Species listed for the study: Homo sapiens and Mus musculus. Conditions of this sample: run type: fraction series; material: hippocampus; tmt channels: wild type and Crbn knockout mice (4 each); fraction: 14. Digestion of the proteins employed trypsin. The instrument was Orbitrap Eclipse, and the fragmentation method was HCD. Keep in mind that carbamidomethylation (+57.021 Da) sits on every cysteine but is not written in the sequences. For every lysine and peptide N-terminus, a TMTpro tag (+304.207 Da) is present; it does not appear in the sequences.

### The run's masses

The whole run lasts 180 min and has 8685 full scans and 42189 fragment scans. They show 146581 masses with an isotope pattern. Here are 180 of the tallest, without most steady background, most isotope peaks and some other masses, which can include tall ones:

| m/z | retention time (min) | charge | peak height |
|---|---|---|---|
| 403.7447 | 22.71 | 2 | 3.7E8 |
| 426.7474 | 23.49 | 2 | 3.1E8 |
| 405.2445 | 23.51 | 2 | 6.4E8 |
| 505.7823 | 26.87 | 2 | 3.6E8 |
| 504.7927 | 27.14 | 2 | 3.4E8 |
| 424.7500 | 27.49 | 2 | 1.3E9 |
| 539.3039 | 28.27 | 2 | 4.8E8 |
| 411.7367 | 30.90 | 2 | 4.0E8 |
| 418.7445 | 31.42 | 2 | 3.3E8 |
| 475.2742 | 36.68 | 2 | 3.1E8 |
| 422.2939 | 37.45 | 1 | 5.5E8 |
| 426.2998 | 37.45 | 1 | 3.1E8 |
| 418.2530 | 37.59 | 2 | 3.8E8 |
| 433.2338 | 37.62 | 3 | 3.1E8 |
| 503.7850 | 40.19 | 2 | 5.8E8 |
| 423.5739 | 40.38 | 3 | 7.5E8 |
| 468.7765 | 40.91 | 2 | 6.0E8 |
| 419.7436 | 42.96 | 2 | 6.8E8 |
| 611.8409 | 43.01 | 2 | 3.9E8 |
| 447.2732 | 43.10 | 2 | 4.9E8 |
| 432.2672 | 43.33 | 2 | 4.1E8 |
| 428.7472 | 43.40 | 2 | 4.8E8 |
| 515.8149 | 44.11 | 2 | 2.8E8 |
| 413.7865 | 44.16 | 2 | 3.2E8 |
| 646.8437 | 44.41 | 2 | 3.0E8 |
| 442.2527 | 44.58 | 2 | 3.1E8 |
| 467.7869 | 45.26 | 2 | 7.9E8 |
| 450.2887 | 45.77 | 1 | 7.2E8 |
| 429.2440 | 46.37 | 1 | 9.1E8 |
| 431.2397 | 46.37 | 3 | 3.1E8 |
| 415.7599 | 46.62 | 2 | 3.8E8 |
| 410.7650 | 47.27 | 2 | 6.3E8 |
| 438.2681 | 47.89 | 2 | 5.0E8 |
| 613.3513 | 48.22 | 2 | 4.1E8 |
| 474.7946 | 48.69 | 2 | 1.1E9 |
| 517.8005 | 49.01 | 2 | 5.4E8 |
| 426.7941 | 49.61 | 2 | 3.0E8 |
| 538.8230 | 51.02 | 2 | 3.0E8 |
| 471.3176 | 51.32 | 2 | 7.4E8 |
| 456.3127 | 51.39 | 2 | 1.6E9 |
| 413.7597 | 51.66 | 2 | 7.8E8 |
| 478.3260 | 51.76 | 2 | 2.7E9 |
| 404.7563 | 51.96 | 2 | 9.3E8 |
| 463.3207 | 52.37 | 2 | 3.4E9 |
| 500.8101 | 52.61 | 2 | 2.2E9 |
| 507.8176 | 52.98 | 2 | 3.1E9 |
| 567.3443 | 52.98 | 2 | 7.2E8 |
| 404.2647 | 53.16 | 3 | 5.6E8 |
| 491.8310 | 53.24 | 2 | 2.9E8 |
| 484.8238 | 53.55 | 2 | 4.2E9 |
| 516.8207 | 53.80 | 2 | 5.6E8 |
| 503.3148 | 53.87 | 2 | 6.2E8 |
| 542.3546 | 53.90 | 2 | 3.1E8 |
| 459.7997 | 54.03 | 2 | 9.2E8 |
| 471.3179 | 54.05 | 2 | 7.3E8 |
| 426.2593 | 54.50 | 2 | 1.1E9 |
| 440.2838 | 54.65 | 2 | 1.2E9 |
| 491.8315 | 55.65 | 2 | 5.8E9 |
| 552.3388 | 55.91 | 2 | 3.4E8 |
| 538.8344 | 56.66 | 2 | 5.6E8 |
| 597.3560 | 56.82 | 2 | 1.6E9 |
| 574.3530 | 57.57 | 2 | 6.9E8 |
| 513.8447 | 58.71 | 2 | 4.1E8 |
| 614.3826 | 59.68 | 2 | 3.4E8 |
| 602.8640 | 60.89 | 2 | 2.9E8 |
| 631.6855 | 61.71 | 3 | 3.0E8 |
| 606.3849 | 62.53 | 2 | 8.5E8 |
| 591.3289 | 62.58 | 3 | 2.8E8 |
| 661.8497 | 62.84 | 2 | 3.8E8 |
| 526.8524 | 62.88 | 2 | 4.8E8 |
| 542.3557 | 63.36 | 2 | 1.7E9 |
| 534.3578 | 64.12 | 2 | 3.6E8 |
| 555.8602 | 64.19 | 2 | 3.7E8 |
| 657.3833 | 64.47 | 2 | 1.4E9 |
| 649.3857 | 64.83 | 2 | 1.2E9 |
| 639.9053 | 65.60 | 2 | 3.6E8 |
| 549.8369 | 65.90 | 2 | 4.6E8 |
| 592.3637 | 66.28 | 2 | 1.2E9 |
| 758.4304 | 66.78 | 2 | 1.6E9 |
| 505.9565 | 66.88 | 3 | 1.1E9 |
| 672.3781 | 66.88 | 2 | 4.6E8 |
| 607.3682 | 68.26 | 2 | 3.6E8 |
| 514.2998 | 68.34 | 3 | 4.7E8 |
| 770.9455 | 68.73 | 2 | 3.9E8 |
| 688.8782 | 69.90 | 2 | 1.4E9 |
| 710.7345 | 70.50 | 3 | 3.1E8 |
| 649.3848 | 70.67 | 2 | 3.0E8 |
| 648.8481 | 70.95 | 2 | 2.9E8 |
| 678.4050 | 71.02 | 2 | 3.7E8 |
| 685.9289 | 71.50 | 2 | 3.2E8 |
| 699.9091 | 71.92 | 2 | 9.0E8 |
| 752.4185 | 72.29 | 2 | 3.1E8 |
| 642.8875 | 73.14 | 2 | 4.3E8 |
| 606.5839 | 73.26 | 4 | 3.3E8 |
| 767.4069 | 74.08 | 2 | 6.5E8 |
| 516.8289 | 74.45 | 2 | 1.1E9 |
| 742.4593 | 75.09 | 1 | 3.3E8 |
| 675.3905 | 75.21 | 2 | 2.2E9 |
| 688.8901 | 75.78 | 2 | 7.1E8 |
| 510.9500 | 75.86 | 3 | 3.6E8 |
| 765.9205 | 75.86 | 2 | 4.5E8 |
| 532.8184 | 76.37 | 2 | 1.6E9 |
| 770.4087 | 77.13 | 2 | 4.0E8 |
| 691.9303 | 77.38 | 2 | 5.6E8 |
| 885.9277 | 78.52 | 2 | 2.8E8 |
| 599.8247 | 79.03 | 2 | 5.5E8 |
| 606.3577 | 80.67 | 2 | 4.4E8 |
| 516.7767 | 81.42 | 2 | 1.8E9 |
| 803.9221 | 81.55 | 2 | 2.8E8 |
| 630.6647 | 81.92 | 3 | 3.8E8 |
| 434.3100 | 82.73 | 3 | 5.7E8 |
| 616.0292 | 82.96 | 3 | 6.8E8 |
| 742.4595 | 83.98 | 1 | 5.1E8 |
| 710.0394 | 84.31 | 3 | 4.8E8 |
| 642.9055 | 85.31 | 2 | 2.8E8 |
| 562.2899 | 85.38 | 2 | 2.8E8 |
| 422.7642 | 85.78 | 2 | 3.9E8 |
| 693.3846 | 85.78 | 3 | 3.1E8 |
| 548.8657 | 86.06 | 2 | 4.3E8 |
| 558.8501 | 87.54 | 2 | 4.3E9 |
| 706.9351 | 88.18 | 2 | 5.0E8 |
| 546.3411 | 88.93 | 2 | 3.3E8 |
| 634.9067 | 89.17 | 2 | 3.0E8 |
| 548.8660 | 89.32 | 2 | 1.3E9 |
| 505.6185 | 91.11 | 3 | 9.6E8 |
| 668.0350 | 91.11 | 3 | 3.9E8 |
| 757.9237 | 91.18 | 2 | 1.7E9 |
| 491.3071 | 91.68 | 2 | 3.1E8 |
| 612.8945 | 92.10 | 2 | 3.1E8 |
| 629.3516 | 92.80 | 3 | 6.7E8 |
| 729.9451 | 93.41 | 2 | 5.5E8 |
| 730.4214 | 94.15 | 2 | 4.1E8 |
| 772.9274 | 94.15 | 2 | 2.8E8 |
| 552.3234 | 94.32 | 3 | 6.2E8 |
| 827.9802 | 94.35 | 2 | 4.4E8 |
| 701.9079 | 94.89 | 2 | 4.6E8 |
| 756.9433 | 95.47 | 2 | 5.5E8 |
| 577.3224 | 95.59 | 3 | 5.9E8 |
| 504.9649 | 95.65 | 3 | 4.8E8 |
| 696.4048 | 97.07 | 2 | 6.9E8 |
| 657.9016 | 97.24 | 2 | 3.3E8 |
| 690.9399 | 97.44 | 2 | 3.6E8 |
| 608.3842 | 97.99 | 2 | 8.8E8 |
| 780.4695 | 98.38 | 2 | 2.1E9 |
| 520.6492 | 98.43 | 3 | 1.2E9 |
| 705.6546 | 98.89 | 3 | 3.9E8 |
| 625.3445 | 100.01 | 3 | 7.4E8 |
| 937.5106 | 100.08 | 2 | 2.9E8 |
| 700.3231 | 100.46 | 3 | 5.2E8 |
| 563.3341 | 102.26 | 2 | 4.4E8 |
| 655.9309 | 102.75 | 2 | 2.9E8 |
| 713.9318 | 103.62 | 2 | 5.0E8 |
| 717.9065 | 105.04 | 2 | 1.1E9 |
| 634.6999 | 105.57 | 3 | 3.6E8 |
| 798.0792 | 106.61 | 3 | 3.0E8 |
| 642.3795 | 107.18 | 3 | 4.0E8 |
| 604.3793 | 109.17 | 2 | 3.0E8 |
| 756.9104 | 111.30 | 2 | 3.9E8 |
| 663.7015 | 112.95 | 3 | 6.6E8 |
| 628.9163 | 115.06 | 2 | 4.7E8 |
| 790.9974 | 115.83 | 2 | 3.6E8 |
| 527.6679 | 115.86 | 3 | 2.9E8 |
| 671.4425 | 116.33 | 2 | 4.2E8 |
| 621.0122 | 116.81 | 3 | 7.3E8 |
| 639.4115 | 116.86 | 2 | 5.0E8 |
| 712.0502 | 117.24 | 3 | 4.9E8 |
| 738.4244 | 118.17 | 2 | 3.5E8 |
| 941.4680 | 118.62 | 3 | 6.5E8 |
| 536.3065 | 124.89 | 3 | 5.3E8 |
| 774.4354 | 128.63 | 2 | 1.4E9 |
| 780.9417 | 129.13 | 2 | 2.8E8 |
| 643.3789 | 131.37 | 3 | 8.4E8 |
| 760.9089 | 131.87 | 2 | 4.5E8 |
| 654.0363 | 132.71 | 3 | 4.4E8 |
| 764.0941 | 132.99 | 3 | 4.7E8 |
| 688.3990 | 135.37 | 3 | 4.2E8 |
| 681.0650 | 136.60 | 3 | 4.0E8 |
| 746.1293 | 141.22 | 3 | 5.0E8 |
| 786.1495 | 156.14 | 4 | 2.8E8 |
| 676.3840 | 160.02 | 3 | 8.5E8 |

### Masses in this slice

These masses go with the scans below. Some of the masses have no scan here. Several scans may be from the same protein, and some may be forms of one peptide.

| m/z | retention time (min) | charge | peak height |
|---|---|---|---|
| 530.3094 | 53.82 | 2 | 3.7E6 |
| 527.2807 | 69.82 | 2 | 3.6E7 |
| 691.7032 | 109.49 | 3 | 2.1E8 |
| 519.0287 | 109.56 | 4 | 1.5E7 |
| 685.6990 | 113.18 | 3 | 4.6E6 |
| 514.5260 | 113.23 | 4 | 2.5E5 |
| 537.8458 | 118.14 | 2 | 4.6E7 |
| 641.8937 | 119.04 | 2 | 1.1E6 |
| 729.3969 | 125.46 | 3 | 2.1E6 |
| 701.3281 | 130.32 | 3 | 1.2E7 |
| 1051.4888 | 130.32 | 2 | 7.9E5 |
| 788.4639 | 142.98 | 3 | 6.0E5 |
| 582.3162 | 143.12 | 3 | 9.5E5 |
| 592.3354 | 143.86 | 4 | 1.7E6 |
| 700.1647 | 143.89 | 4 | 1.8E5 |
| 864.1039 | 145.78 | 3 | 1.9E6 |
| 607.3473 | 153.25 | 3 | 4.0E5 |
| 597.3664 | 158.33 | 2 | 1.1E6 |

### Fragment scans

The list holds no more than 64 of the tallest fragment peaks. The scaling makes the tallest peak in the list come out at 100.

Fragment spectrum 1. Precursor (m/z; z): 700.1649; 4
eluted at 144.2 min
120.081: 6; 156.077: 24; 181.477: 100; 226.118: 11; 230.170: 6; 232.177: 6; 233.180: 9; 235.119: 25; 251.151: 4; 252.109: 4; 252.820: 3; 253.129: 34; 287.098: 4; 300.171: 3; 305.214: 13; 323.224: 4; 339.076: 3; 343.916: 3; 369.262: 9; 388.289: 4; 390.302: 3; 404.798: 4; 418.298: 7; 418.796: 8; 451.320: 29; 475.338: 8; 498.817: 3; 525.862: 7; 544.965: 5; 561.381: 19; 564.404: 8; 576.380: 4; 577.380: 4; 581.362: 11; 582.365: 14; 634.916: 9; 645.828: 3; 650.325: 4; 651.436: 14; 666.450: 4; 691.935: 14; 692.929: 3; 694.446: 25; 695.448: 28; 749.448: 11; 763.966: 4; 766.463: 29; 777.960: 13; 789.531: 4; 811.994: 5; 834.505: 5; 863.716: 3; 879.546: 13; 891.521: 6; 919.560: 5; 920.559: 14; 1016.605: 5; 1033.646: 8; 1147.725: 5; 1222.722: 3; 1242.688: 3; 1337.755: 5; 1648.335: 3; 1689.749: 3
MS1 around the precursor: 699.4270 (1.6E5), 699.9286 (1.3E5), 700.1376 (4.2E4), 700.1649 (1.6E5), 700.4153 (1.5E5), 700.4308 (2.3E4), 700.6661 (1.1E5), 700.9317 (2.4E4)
Possible identities:
1) KVITAFNDGLNHLDSLK | confident
From: Hemoglobin subunit beta-1 (Hbb-b1, P02088) (or a close relative)
Labelled peaks: 120.08 (imm F), 287.10 (int(NDG)), 305.21 (whole tag), 369.26 (b1++), 418.80 (b2++), 451.32 (y1), 475.34 (b3++), 525.86 (b4++), 561.38 (b5++), 564.40 (y2), 634.92 (b6++), 651.44 (y3), 691.94 (b7++), 749.45 (b8++), 766.46 (y4), 777.96 (b9++), 834.51 (b10++), 879.55 (y5), 891.52 (b11++), 1016.61 (y6)

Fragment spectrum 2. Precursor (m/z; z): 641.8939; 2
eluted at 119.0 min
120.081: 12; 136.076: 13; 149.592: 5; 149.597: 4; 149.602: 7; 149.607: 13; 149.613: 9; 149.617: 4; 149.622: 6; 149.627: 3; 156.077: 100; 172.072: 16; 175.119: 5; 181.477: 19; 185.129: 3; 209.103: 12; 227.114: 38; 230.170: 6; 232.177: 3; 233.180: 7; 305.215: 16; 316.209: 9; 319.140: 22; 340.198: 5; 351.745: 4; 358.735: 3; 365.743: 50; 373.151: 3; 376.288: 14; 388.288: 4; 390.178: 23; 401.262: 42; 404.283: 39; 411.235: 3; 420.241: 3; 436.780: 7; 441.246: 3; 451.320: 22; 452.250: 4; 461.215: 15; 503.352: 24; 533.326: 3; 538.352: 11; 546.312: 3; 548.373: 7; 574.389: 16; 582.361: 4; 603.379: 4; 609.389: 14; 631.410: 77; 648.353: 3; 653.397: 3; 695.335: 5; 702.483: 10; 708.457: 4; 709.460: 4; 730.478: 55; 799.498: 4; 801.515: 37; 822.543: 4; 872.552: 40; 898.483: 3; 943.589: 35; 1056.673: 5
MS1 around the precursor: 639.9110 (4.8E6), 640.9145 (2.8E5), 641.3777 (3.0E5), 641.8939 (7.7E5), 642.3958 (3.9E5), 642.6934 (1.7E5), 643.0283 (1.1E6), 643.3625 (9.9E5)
Possible identities:
1) VVAGVAAALAH | confident
From: a variant or close relative of Hemoglobin subunit beta-1 (Hbb-b1, P02088)
Labelled peaks: 156.08 (y1), 185.13 (int(AL)), 209.10 (y2-H2O), 227.11 (y2), 305.22 (whole tag), 340.20 (y3), 376.29 (a1), 404.28 (b1), 411.24 (y4), 503.35 (b2), 574.39 (b3), 631.41 (b4), 702.48 (a5), 730.48 (b5), 801.52 (b6), 872.55 (b7), 943.59 (b8), 1056.67 (b9)

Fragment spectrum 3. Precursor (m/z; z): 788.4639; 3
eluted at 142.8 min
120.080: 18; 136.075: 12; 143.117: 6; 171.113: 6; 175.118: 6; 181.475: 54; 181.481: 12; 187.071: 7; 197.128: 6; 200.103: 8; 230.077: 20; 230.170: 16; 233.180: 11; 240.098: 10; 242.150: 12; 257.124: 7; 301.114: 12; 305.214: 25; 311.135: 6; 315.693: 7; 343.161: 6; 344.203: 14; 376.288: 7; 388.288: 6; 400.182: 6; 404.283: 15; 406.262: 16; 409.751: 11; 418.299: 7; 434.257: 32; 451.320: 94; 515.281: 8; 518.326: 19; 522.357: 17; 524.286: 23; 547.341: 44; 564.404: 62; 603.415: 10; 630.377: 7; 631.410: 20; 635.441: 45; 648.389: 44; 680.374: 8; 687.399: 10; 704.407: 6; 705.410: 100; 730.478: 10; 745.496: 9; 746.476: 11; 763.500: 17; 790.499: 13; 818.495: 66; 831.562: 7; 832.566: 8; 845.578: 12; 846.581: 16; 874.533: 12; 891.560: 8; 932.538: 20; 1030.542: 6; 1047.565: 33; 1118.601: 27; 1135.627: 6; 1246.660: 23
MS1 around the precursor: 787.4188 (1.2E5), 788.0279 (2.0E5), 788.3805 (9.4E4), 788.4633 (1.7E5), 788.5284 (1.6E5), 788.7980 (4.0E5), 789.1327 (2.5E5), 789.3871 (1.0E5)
Possible identities:
1) EITGINDAQILQQALK | confident
From: Ubiquitin carboxyl-terminal hydrolase 25 (Usp25, P57080)
Labelled peaks: 143.12 (int(GI-CO)), 171.11 (int(GI)), 187.07 (int(DA)), 200.10 (int(AQ)), 230.08 (int(ND)), 242.15 (int(QI)), 257.12 (int(QQ)), 301.11 (int(NDA)), 305.21 (whole tag), 343.16 (int(IND)), 400.18 (int(GIND)), 406.26 (a1), 434.26 (b1), 451.32 (y1), 547.34 (b2), 564.40 (y2), 630.38 (b3-H2O), 635.44 (y3), 648.39 (b3), 687.40 (b4-H2O), 705.41 (b4), 746.48 (y4-NH3), 763.50 (y4), 790.50 (a5), 818.50 (b5), 874.53 (y5-NH3), 891.56 (y5), 932.54 (b6), 1030.54 (b7-NH3), 1047.57 (b7), 1118.60 (b8), 1246.66 (b9)

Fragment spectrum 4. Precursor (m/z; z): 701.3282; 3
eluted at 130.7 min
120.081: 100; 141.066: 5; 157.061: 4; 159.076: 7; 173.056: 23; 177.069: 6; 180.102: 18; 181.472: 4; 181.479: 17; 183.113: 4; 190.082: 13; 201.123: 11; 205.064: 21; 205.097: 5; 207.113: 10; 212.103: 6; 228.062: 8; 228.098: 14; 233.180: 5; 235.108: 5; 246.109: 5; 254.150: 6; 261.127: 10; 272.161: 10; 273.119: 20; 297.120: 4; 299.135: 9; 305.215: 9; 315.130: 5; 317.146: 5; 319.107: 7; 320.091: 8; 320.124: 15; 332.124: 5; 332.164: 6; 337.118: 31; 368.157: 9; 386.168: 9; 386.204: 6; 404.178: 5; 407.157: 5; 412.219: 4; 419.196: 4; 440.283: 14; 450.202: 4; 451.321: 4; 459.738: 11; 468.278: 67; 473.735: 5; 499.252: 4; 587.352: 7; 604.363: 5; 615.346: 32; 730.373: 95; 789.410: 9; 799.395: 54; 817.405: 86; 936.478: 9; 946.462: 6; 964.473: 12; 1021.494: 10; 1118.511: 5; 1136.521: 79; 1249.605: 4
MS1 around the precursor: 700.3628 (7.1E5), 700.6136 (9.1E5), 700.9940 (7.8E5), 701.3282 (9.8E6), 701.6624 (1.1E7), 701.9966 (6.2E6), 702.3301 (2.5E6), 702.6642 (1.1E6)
Possible identities:
1) YFDSFGDLSSASAIM[Oxidation]GN | confident
From: Hemoglobin subunit beta-1 (Hbb-b1, P02088) (or a close relative)
Labelled peaks: 120.08 (imm F), 141.07 (int(SA-H2O)), 159.08 (int(SA)), 173.06 (y2-NH3), 177.07 (int(M[Oxidation]G-CO)), 183.11 (int(LS-H2O)), 190.08 (y2), 201.12 (int(LS)), 205.06 (int(M[Oxidation]G)), 205.10 (int(FG)), 207.11 (int(SF-CO)), 228.10 (int(SSA-H2O)), 235.11 (int(SF)), 246.11 (int(SSA)), 254.15 (int(SAI-H2O)), 261.13 (int(IM[Oxidation])), 272.16 (int(SAI)), 273.12 (y3-CH4SO), 305.22 (whole tag), 317.15 (int(SASA)), 319.11 (y3-H2O), 320.09 (y3-NH3), 320.12 (int(FGD)), 332.16 (int(AIM[Oxidation])), 337.12 (y3), 386.20 (y4-CH4SO), 407.16 (int(DSFG)), 419.20 (int(SAIM[Oxidation])), 440.28 (a1), 450.20 (y4), 468.28 (b1), 587.35 (a2), 615.35 (b2), 730.37 (b3), 789.41 (a4), 799.40 (b4-H2O), 817.41 (b4), 936.48 (a5), 946.46 (b5-H2O), 964.47 (b5), 1021.49 (b6), 1118.51 (b7-H2O), 1136.52 (b7), 1249.61 (b8)

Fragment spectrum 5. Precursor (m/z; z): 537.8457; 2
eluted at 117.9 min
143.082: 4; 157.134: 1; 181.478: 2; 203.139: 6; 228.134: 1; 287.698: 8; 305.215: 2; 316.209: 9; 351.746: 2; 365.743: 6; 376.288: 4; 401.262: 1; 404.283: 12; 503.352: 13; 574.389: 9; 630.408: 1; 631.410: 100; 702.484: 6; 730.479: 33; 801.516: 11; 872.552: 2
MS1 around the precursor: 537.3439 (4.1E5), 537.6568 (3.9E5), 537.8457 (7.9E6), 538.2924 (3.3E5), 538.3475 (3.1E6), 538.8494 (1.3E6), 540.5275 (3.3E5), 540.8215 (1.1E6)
Against scan 2, the neutral mass is about 208.10 Da lighter. Recurring here: that scan's b1, b2, b3, b4, b5, b6 and b7. Moved by the same mass: scan 2's y4 to 203.14 (y2 here).
Possible identities:
1) VVAGVAAAL | confident
From: a variant or close relative of Hemoglobin subunit beta-1 (Hbb-b1, P02088)
Labelled peaks: 143.08 (int(AA)), 203.14 (y2), 228.13 (int(VAG)), 305.22 (whole tag), 376.29 (a1), 404.28 (b1), 503.35 (b2), 574.39 (b3), 631.41 (b4), 702.48 (a5), 730.48 (b5), 801.52 (b6), 872.55 (b7)

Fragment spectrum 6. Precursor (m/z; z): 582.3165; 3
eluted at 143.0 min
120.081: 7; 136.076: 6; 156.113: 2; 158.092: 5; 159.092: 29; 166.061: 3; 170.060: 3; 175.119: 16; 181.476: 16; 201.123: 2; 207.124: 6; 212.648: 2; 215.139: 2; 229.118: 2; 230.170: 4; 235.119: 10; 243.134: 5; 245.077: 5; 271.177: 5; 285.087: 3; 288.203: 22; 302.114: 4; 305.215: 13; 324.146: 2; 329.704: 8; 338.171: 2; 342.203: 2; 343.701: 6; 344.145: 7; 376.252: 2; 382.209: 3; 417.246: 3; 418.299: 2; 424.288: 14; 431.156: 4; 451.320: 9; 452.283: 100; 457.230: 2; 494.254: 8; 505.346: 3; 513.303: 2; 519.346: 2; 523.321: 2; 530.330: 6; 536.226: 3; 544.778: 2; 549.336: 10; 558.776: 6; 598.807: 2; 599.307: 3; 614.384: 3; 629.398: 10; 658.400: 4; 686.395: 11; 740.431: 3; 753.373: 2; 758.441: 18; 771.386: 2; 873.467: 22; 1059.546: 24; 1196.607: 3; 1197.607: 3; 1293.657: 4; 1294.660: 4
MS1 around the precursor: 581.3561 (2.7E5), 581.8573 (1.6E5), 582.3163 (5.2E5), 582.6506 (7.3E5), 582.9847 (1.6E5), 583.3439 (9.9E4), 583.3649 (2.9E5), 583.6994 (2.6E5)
Possible identities:
1) FPHWDEVLELR | confident
From: RasGAP-activating-like protein 1 (Rasal1, Q9Z268)
Labelled peaks: 120.08 (imm F), 158.09 (y1-NH3), 159.09 (imm W), 175.12 (y1), 201.12 (int(EV-CO)), 207.12 (int(PH-CO)), 215.14 (int(LE-CO)), 229.12 (int(EV)), 235.12 (int(PH)), 243.13 (int(LE)), 245.08 (int(DE)), 271.18 (y2-NH3), 288.20 (y2), 302.11 (int(WD)), 305.22 (whole tag), 324.15 (int(HW)), 342.20 (int(EVL)), 343.70 (b3++), 344.15 (int(DEV)), 417.25 (y3), 424.29 (a1), 431.16 (int(WDE)), 452.28 (b1), 457.23 (int(DEVL)), 494.25 (b5++), 513.30 (y4-NH3), 530.33 (y4), 536.23 (int(PHWD)), 549.34 (b2), 558.78 (b6++), 598.81 (y9++), 599.31 (b7-H2O++), 629.40 (y5), 658.40 (a3), 686.40 (b3), 740.43 (y6-H2O), 758.44 (y6), 873.47 (y7), 1059.55 (y8), 1196.61 (y9), 1197.61 (b7-H2O), 1293.66 (y10), 1294.66 (y10 isotope)

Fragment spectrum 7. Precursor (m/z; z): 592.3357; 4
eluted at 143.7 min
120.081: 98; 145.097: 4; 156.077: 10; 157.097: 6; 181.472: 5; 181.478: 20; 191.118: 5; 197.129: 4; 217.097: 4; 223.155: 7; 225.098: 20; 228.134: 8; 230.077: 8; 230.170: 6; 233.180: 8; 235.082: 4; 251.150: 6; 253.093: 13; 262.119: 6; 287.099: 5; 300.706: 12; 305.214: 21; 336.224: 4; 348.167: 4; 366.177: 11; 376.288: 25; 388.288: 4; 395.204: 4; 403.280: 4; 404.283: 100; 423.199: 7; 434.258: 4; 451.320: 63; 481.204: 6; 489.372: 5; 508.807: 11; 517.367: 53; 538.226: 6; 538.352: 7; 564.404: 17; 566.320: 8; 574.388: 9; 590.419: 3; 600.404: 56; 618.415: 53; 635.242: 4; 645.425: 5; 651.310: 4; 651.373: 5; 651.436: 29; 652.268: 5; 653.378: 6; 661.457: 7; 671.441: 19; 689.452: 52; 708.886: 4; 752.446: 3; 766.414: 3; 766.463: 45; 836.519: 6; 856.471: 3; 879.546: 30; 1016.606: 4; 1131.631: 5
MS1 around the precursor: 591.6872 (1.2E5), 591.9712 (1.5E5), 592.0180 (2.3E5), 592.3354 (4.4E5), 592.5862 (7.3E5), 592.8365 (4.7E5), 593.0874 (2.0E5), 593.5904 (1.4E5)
Relative to scan 1, the neutral mass is about 431.32 Da lighter. Recurring here: scan 1's y1, y2, y3, y4, y5 and y6.
Possible identities:
1) VITAFNDGLN[Deamidated]HLDSLK | confident
From: Hemoglobin subunit beta-1 (Hbb-b1, P02088) (or a close relative)
Labelled peaks: 120.08 (imm F), 223.16 (int(HL-CO)), 225.10 (int(N[Deamidated]H-CO)), 230.08 (int(ND)), 251.15 (int(HL)), 253.09 (int(N[Deamidated]H)), 262.12 (int(FN)), 287.10 (int(NDG)), 305.21 (whole tag), 366.18 (int(LN[Deamidated]H)), 376.29 (a1), 404.28 (b1), 423.20 (int(GLN[Deamidated]H)), 451.32 (y1), 481.20 (int(N[Deamidated]HLD)), 489.37 (a2), 508.81 (y6++), 517.37 (b2), 564.40 (y2), 566.32 (y7++), 590.42 (a3), 600.40 (b3-H2O), 618.42 (b3), 651.37 (y9++), 651.44 (y3), 661.46 (a4), 671.44 (b4-H2O), 689.45 (b4), 708.89 (y10++), 766.46 (y4), 836.52 (b5), 879.55 (y5), 1016.61 (y6), 1131.63 (y7)

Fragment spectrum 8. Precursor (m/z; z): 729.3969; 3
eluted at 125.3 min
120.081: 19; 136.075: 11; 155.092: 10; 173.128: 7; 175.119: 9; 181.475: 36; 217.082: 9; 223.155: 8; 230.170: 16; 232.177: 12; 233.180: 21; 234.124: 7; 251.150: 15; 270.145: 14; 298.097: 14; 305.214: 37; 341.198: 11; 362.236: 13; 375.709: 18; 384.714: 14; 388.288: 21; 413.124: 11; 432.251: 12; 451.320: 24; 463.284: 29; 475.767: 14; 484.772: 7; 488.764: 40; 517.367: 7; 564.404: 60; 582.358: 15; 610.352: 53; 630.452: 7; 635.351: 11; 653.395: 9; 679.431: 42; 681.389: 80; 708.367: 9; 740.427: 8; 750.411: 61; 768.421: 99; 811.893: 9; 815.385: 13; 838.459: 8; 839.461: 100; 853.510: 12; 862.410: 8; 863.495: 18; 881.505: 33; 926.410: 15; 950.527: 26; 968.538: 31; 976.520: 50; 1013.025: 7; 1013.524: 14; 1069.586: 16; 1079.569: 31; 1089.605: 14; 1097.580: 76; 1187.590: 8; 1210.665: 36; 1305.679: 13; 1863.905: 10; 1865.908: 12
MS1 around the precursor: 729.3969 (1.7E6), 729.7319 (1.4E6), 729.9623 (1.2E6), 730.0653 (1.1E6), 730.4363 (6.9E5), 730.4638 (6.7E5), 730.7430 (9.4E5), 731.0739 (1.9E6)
Possible identities:
1) GTFASLSELHCDKL | confident
From: Hemoglobin subunit beta-1 (Hbb-b1, P02088) (or a close relative)
Labelled peaks: 120.08 (imm F), 217.08 (int(SE)), 223.16 (int(LH-CO)), 251.15 (int(LH)), 298.10 (int(HC)), 305.21 (whole tag), 362.24 (b1), 413.12 (int(HCD)), 463.28 (b2), 488.76 (y5++), 564.40 (y2), 582.36 (a3), 610.35 (b3), 653.40 (a4), 679.43 (y3), 681.39 (b4), 708.37 (int(CDK)), 740.43 (a5), 750.41 (b5-H2O), 768.42 (b5), 811.89 (b12++), 839.46 (y4), 853.51 (a6), 863.50 (b6-H2O), 881.51 (b6), 950.53 (b7-H2O), 968.54 (b7), 976.52 (y5), 1069.59 (a8), 1079.57 (b8-H2O), 1089.61 (y6), 1097.58 (b8), 1210.67 (b9), 1305.68 (y8)

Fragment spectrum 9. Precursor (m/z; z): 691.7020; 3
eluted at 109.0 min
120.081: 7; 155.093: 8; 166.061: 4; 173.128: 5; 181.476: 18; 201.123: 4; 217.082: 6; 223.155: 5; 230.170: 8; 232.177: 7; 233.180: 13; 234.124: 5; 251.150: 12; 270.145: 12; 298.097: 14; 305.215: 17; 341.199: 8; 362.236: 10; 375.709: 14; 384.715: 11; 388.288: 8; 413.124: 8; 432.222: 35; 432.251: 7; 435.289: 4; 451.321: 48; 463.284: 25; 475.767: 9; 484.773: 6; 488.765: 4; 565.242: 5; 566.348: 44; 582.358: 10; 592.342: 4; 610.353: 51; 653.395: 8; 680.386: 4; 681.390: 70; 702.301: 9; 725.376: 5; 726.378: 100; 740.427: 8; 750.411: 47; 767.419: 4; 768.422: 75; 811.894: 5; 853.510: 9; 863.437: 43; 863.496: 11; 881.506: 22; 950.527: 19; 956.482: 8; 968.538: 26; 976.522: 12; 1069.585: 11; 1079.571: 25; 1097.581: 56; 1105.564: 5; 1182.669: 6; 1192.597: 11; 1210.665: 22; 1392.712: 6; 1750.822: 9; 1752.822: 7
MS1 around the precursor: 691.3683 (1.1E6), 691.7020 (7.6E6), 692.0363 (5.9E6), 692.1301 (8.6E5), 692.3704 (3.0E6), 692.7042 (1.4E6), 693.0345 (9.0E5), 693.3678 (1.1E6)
Compared with scan 8, this peptide measures about 113.08 Da lighter. The peaks in common include scan 8's b3, b4, b5, b6, b7, b8, b9 and b12++. Moved by the same mass, divided by the ion's charge: that scan's y2 to 451.32 (y1 here), y3 to 566.35 (y2 here), y4 to 726.38 (y3 here), y5 to 863.44 (y4 here), y5++ to 432.22 (y4++ here).
Possible identities:
1) GTFASLSELHCDK | confident
From: Hemoglobin subunit beta-1 (Hbb-b1, P02088) (or a close relative)
Labelled peaks: 120.08 (imm F), 173.13 (int(SL-CO)), 201.12 (int(SL)), 217.08 (int(SE)), 223.16 (int(LH-CO)), 251.15 (int(LH)), 298.10 (int(HC)), 305.22 (whole tag), 362.24 (b1), 413.12 (int(HCD)), 432.22 (y4++), 435.29 (a2), 451.32 (y1), 463.28 (b2), 488.77 (y5++), 566.35 (y2), 582.36 (a3), 592.34 (b3-H2O), 610.35 (b3), 653.40 (a4), 681.39 (b4), 726.38 (y3), 740.43 (a5), 750.41 (b5-H2O), 768.42 (b5), 811.89 (b12++), 853.51 (a6), 863.44 (y4), 863.50 (b6-H2O), 881.51 (b6), 950.53 (b7-H2O), 968.54 (b7), 976.52 (y5), 1069.59 (a8), 1079.57 (b8-H2O), 1097.58 (b8), 1105.56 (y6), 1182.67 (a9), 1192.60 (y7), 1210.67 (b9), 1392.71 (y9)

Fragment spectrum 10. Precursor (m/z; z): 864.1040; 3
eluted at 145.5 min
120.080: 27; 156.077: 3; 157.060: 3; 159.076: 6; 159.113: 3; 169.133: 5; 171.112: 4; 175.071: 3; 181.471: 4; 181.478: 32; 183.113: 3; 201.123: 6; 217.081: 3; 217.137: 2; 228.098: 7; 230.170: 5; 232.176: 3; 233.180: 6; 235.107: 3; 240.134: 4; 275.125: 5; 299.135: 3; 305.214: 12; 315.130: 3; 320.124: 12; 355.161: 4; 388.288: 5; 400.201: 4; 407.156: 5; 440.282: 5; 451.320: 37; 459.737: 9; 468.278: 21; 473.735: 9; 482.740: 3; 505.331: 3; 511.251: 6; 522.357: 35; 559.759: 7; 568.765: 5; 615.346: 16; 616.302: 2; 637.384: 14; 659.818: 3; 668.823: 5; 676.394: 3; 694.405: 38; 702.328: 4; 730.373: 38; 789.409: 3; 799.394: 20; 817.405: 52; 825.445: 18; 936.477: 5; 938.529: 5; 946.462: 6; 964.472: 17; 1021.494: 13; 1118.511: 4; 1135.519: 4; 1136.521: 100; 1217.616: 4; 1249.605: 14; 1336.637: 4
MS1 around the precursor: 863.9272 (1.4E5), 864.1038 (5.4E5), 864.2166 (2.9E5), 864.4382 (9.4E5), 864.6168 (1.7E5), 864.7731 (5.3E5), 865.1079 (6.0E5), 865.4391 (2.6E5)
Compared with scan 4, this peptide measures about 488.33 Da heavier. The peaks in common include that scan's b1, b2, b3, b4, b5, b6, b7 and b8. Moved by the same mass: scan 4's y3 to 825.45 (y5 here), y4 to 938.53 (y6 here).
Possible identities:
1) YFDSFGDLSSASAIMGN[Deamidated]AK | confident
From: Hemoglobin subunit beta-1 (Hbb-b1, P02088) (or a close relative)
Labelled peaks: 120.08 (imm F), 157.06 (int(SS-H2O)), 159.08 (int(SA)), 175.07 (int(SS)), 183.11 (int(LS-H2O)), 201.12 (int(LS)), 235.11 (int(SF)), 305.21 (whole tag), 320.12 (int(FGD)), 407.16 (int(DSFG)), 440.28 (a1), 451.32 (y1), 468.28 (b1), 505.33 (y2-NH3), 522.36 (y2), 615.35 (b2), 637.38 (y3), 676.39 (y4-H2O), 694.41 (y4), 730.37 (b3), 789.41 (a4), 799.39 (b4-H2O), 817.41 (b4), 825.45 (y5), 936.48 (a5), 938.53 (y6), 946.46 (b5-H2O), 964.47 (b5), 1021.49 (b6), 1118.51 (b7-H2O), 1136.52 (b7), 1249.61 (b8), 1336.64 (b9)

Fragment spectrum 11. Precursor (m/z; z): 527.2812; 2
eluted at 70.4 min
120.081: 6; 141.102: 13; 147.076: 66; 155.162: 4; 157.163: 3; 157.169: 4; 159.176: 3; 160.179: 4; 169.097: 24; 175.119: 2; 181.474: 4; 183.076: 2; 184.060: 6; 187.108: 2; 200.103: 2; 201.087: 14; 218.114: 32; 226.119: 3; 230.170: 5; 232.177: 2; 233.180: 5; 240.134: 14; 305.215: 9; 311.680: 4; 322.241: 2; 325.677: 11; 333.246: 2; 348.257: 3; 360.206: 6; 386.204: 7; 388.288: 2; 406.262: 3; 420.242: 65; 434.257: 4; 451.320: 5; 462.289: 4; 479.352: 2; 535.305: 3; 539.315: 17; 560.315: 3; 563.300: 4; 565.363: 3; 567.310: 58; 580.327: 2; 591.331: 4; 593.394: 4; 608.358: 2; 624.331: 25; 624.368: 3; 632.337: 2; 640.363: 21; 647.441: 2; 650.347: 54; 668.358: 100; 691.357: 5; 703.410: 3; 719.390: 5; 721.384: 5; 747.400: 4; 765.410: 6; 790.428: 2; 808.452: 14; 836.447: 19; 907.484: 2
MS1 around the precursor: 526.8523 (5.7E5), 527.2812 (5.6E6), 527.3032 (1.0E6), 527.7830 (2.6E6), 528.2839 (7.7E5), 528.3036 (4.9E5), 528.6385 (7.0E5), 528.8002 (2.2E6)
Possible identities:
1) DFTPAAQ | confident
From: Hemoglobin subunit beta-1 (Hbb-b1, P02088) (or a close relative)
Labelled peaks: 120.08 (imm F), 141.10 (int(PA-CO)), 147.08 (y1), 169.10 (int(PA)), 200.10 (y2-H2O), 201.09 (y2-NH3), 218.11 (y2), 240.13 (int(PAA)), 305.22 (whole tag), 386.20 (y4), 420.24 (b1), 539.32 (a2), 567.31 (b2), 640.36 (a3), 650.35 (b3-H2O), 668.36 (b3), 747.40 (b4-H2O), 765.41 (b4), 808.45 (a5), 836.45 (b5), 907.48 (b6)

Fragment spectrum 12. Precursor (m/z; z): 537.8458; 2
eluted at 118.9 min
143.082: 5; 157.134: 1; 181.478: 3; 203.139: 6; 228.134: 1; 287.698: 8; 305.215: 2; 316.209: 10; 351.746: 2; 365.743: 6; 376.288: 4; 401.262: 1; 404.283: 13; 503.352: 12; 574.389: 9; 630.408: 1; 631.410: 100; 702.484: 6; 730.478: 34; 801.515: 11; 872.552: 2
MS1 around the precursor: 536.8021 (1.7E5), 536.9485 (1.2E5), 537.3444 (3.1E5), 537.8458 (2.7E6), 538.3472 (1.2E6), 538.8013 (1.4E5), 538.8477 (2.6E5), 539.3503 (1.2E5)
The same precursor as scan 5. Recurring here: that scan's b1, b2, b3, b4, b5, b6, b7 and y2.
Possible identities:
1) VVAGVAAAL | confident
From: a variant or close relative of Hemoglobin subunit beta-1 (Hbb-b1, P02088)
Labelled peaks: 143.08 (int(AA)), 203.14 (y2), 228.13 (int(VAG)), 305.22 (whole tag), 376.29 (a1), 404.28 (b1), 503.35 (b2), 574.39 (b3), 631.41 (b4), 702.48 (a5), 730.48 (b5), 801.52 (b6), 872.55 (b7)

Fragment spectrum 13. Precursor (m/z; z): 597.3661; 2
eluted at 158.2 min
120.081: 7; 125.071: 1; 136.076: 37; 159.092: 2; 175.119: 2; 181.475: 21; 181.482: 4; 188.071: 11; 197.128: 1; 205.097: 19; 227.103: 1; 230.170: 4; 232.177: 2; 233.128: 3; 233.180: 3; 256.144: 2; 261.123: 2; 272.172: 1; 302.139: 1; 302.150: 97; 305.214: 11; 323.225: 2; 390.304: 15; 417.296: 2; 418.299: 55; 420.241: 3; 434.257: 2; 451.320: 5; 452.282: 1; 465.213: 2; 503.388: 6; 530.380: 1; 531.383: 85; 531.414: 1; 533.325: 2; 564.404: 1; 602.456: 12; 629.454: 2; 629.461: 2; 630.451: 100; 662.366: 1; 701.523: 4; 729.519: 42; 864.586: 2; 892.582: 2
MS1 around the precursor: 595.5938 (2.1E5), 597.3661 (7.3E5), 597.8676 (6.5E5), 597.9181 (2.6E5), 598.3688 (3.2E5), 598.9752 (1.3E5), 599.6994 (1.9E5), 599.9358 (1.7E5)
Possible identities:
1) LLVVYPW | confident
From: Hemoglobin subunit beta-1 (Hbb-b1, P02088) (or a close relative)
Labelled peaks: 136.08 (imm Y), 159.09 (imm W), 205.10 (y1), 233.13 (int(YP-CO)), 261.12 (int(YP)), 302.15 (y2), 305.21 (whole tag), 390.30 (a1), 418.30 (b1), 465.21 (y3), 503.39 (a2), 531.38 (b2), 602.46 (a3), 630.45 (b3), 701.52 (a4), 729.52 (b4), 864.59 (a5), 892.58 (b5)

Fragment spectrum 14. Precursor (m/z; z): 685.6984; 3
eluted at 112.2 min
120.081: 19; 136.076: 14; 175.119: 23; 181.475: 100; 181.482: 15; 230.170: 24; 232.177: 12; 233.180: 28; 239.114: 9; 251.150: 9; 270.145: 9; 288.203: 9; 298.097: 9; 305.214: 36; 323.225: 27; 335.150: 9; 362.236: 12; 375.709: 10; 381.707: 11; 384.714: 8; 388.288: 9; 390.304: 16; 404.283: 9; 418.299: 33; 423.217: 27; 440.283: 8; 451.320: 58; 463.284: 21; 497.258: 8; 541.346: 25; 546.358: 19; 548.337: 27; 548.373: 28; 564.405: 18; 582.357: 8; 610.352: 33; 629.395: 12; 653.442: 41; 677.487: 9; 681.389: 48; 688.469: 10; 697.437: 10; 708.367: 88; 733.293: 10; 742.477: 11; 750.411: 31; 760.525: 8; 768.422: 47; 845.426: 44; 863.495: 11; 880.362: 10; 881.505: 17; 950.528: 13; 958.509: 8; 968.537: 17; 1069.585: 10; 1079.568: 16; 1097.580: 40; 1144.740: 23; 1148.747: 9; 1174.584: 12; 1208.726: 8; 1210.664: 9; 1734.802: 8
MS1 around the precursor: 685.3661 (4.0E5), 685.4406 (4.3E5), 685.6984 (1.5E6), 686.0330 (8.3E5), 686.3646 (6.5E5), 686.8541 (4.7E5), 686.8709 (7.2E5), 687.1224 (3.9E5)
Relative to scan 9, the neutral mass is about 18.01 Da lighter. The peaks in common include that scan's b3, b4, b5, b6, b7, b8, b9 and y1. Moved by the same mass, divided by the ion's charge: scan 9's y2 to 548.34, y3 to 708.37, y4 to 845.43, y4++ to 423.22, y5 to 958.51.
Possible identities:
1) GTFASLSELHCD[Dehydrated]K | fairly confident
From: Hemoglobin subunit beta-1 (Hbb-b1, P02088) (or a close relative)
Labelled peaks: 120.08 (imm F), 251.15 (int(LH)), 298.10 (int(HC)), 305.21 (whole tag), 362.24 (b1), 423.22 (y4++), 451.32 (y1), 463.28 (b2), 548.34 (y2), 582.36 (a3), 610.35 (b3), 681.39 (b4), 708.37 (y3), 750.41 (b5-H2O), 768.42 (b5), 845.43 (y4), 863.50 (b6-H2O), 881.51 (b6), 950.53 (b7-H2O), 958.51 (y5), 968.54 (b7), 1069.59 (a8), 1079.57 (b8-H2O), 1097.58 (b8), 1174.58 (y7), 1210.66 (b9)

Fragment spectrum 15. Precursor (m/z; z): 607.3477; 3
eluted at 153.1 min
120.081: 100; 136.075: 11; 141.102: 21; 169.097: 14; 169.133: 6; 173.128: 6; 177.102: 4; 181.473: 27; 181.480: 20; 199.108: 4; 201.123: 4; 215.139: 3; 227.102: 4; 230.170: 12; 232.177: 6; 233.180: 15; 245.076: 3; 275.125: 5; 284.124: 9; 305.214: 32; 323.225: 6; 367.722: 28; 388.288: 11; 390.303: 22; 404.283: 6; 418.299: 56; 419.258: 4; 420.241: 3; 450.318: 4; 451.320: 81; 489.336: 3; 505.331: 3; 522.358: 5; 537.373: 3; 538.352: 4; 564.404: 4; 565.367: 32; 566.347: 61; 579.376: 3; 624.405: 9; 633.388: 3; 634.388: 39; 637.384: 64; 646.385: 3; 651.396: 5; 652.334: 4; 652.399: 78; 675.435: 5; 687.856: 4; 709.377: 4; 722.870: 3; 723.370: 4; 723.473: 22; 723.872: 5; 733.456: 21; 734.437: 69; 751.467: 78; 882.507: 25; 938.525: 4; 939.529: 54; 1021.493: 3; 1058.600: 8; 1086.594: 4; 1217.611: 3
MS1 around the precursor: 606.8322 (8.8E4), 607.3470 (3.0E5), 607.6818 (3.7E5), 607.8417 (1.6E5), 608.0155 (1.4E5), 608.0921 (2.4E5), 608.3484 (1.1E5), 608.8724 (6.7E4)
Possible identities:
1) IFSVMGFPADK | confident
From: Cyclin-dependent kinase 19 (Cdk19, Q8BWD8)
Labelled peaks: 120.08 (imm F), 141.10 (int(PA-CO)), 169.10 (int(PA)), 284.12 (int(PAD)), 305.21 (whole tag), 367.72 (y4++), 390.30 (a1), 418.30 (b1), 451.32 (y1), 537.37 (a2), 565.37 (b2), 566.35 (y2), 624.41 (a3), 634.39 (b3-H2O), 637.38 (y3), 652.40 (b3), 723.47 (a4), 733.46 (b4-H2O), 734.44 (y4), 751.47 (b4), 882.51 (b5), 938.53 (y6), 939.53 (b6), 1058.60 (a7), 1086.59 (b7)

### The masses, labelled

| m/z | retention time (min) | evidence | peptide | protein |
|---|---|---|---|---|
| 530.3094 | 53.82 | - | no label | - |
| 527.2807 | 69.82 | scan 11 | DFTPAAQ | Hbb-b1 (or a close relative) |
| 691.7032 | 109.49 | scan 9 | GTFASLSELHCDK | Hbb-b1 (or a close relative) |
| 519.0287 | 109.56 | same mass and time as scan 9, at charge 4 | GTFASLSELHCDK | Hbb-b1 (or a close relative) |
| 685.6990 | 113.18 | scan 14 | GTFASLSELHCD[Dehydrated]K | Hbb-b1 (or a close relative) |
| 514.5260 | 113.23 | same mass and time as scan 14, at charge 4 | GTFASLSELHCD[Dehydrated]K | Hbb-b1 (or a close relative) |
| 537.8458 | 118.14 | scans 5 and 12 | VVAGVAAAL | a variant or close relative of Hbb-b1 |
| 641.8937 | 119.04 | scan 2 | VVAGVAAALAH | a variant or close relative of Hbb-b1 |
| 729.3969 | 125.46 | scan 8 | GTFASLSELHCDKL | Hbb-b1 (or a close relative) |
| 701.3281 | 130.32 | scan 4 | YFDSFGDLSSASAIM[Oxidation]GN | Hbb-b1 (or a close relative) |
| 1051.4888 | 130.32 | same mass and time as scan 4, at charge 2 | YFDSFGDLSSASAIM[Oxidation]GN | Hbb-b1 (or a close relative) |
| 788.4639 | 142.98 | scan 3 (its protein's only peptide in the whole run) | EITGINDAQILQQALK | Usp25 (rests on one peptide) |
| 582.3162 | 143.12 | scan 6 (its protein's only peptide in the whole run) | FPHWDEVLELR | Rasal1 (rests on one peptide) |
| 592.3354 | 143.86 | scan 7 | VITAFNDGLN[Deamidated]HLDSLK | Hbb-b1 (or a close relative) |
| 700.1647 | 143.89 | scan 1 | KVITAFNDGLNHLDSLK | Hbb-b1 (or a close relative) |
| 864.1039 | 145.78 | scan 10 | YFDSFGDLSSASAIMGN[Deamidated]AK | Hbb-b1 (or a close relative) |
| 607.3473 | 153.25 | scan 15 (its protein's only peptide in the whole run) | IFSVMGFPADK | Cdk19 (rests on one peptide) |
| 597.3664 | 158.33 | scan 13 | LLVVYPW | Hbb-b1 (or a close relative) |

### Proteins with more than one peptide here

- Scans 1, 2, 4, 5, 7, 8, 9, 10, 11, 12, 13 and 14: 10 peptides of Hemoglobin subunit beta-1 (Hbb-b1, P02088) or of its close relatives.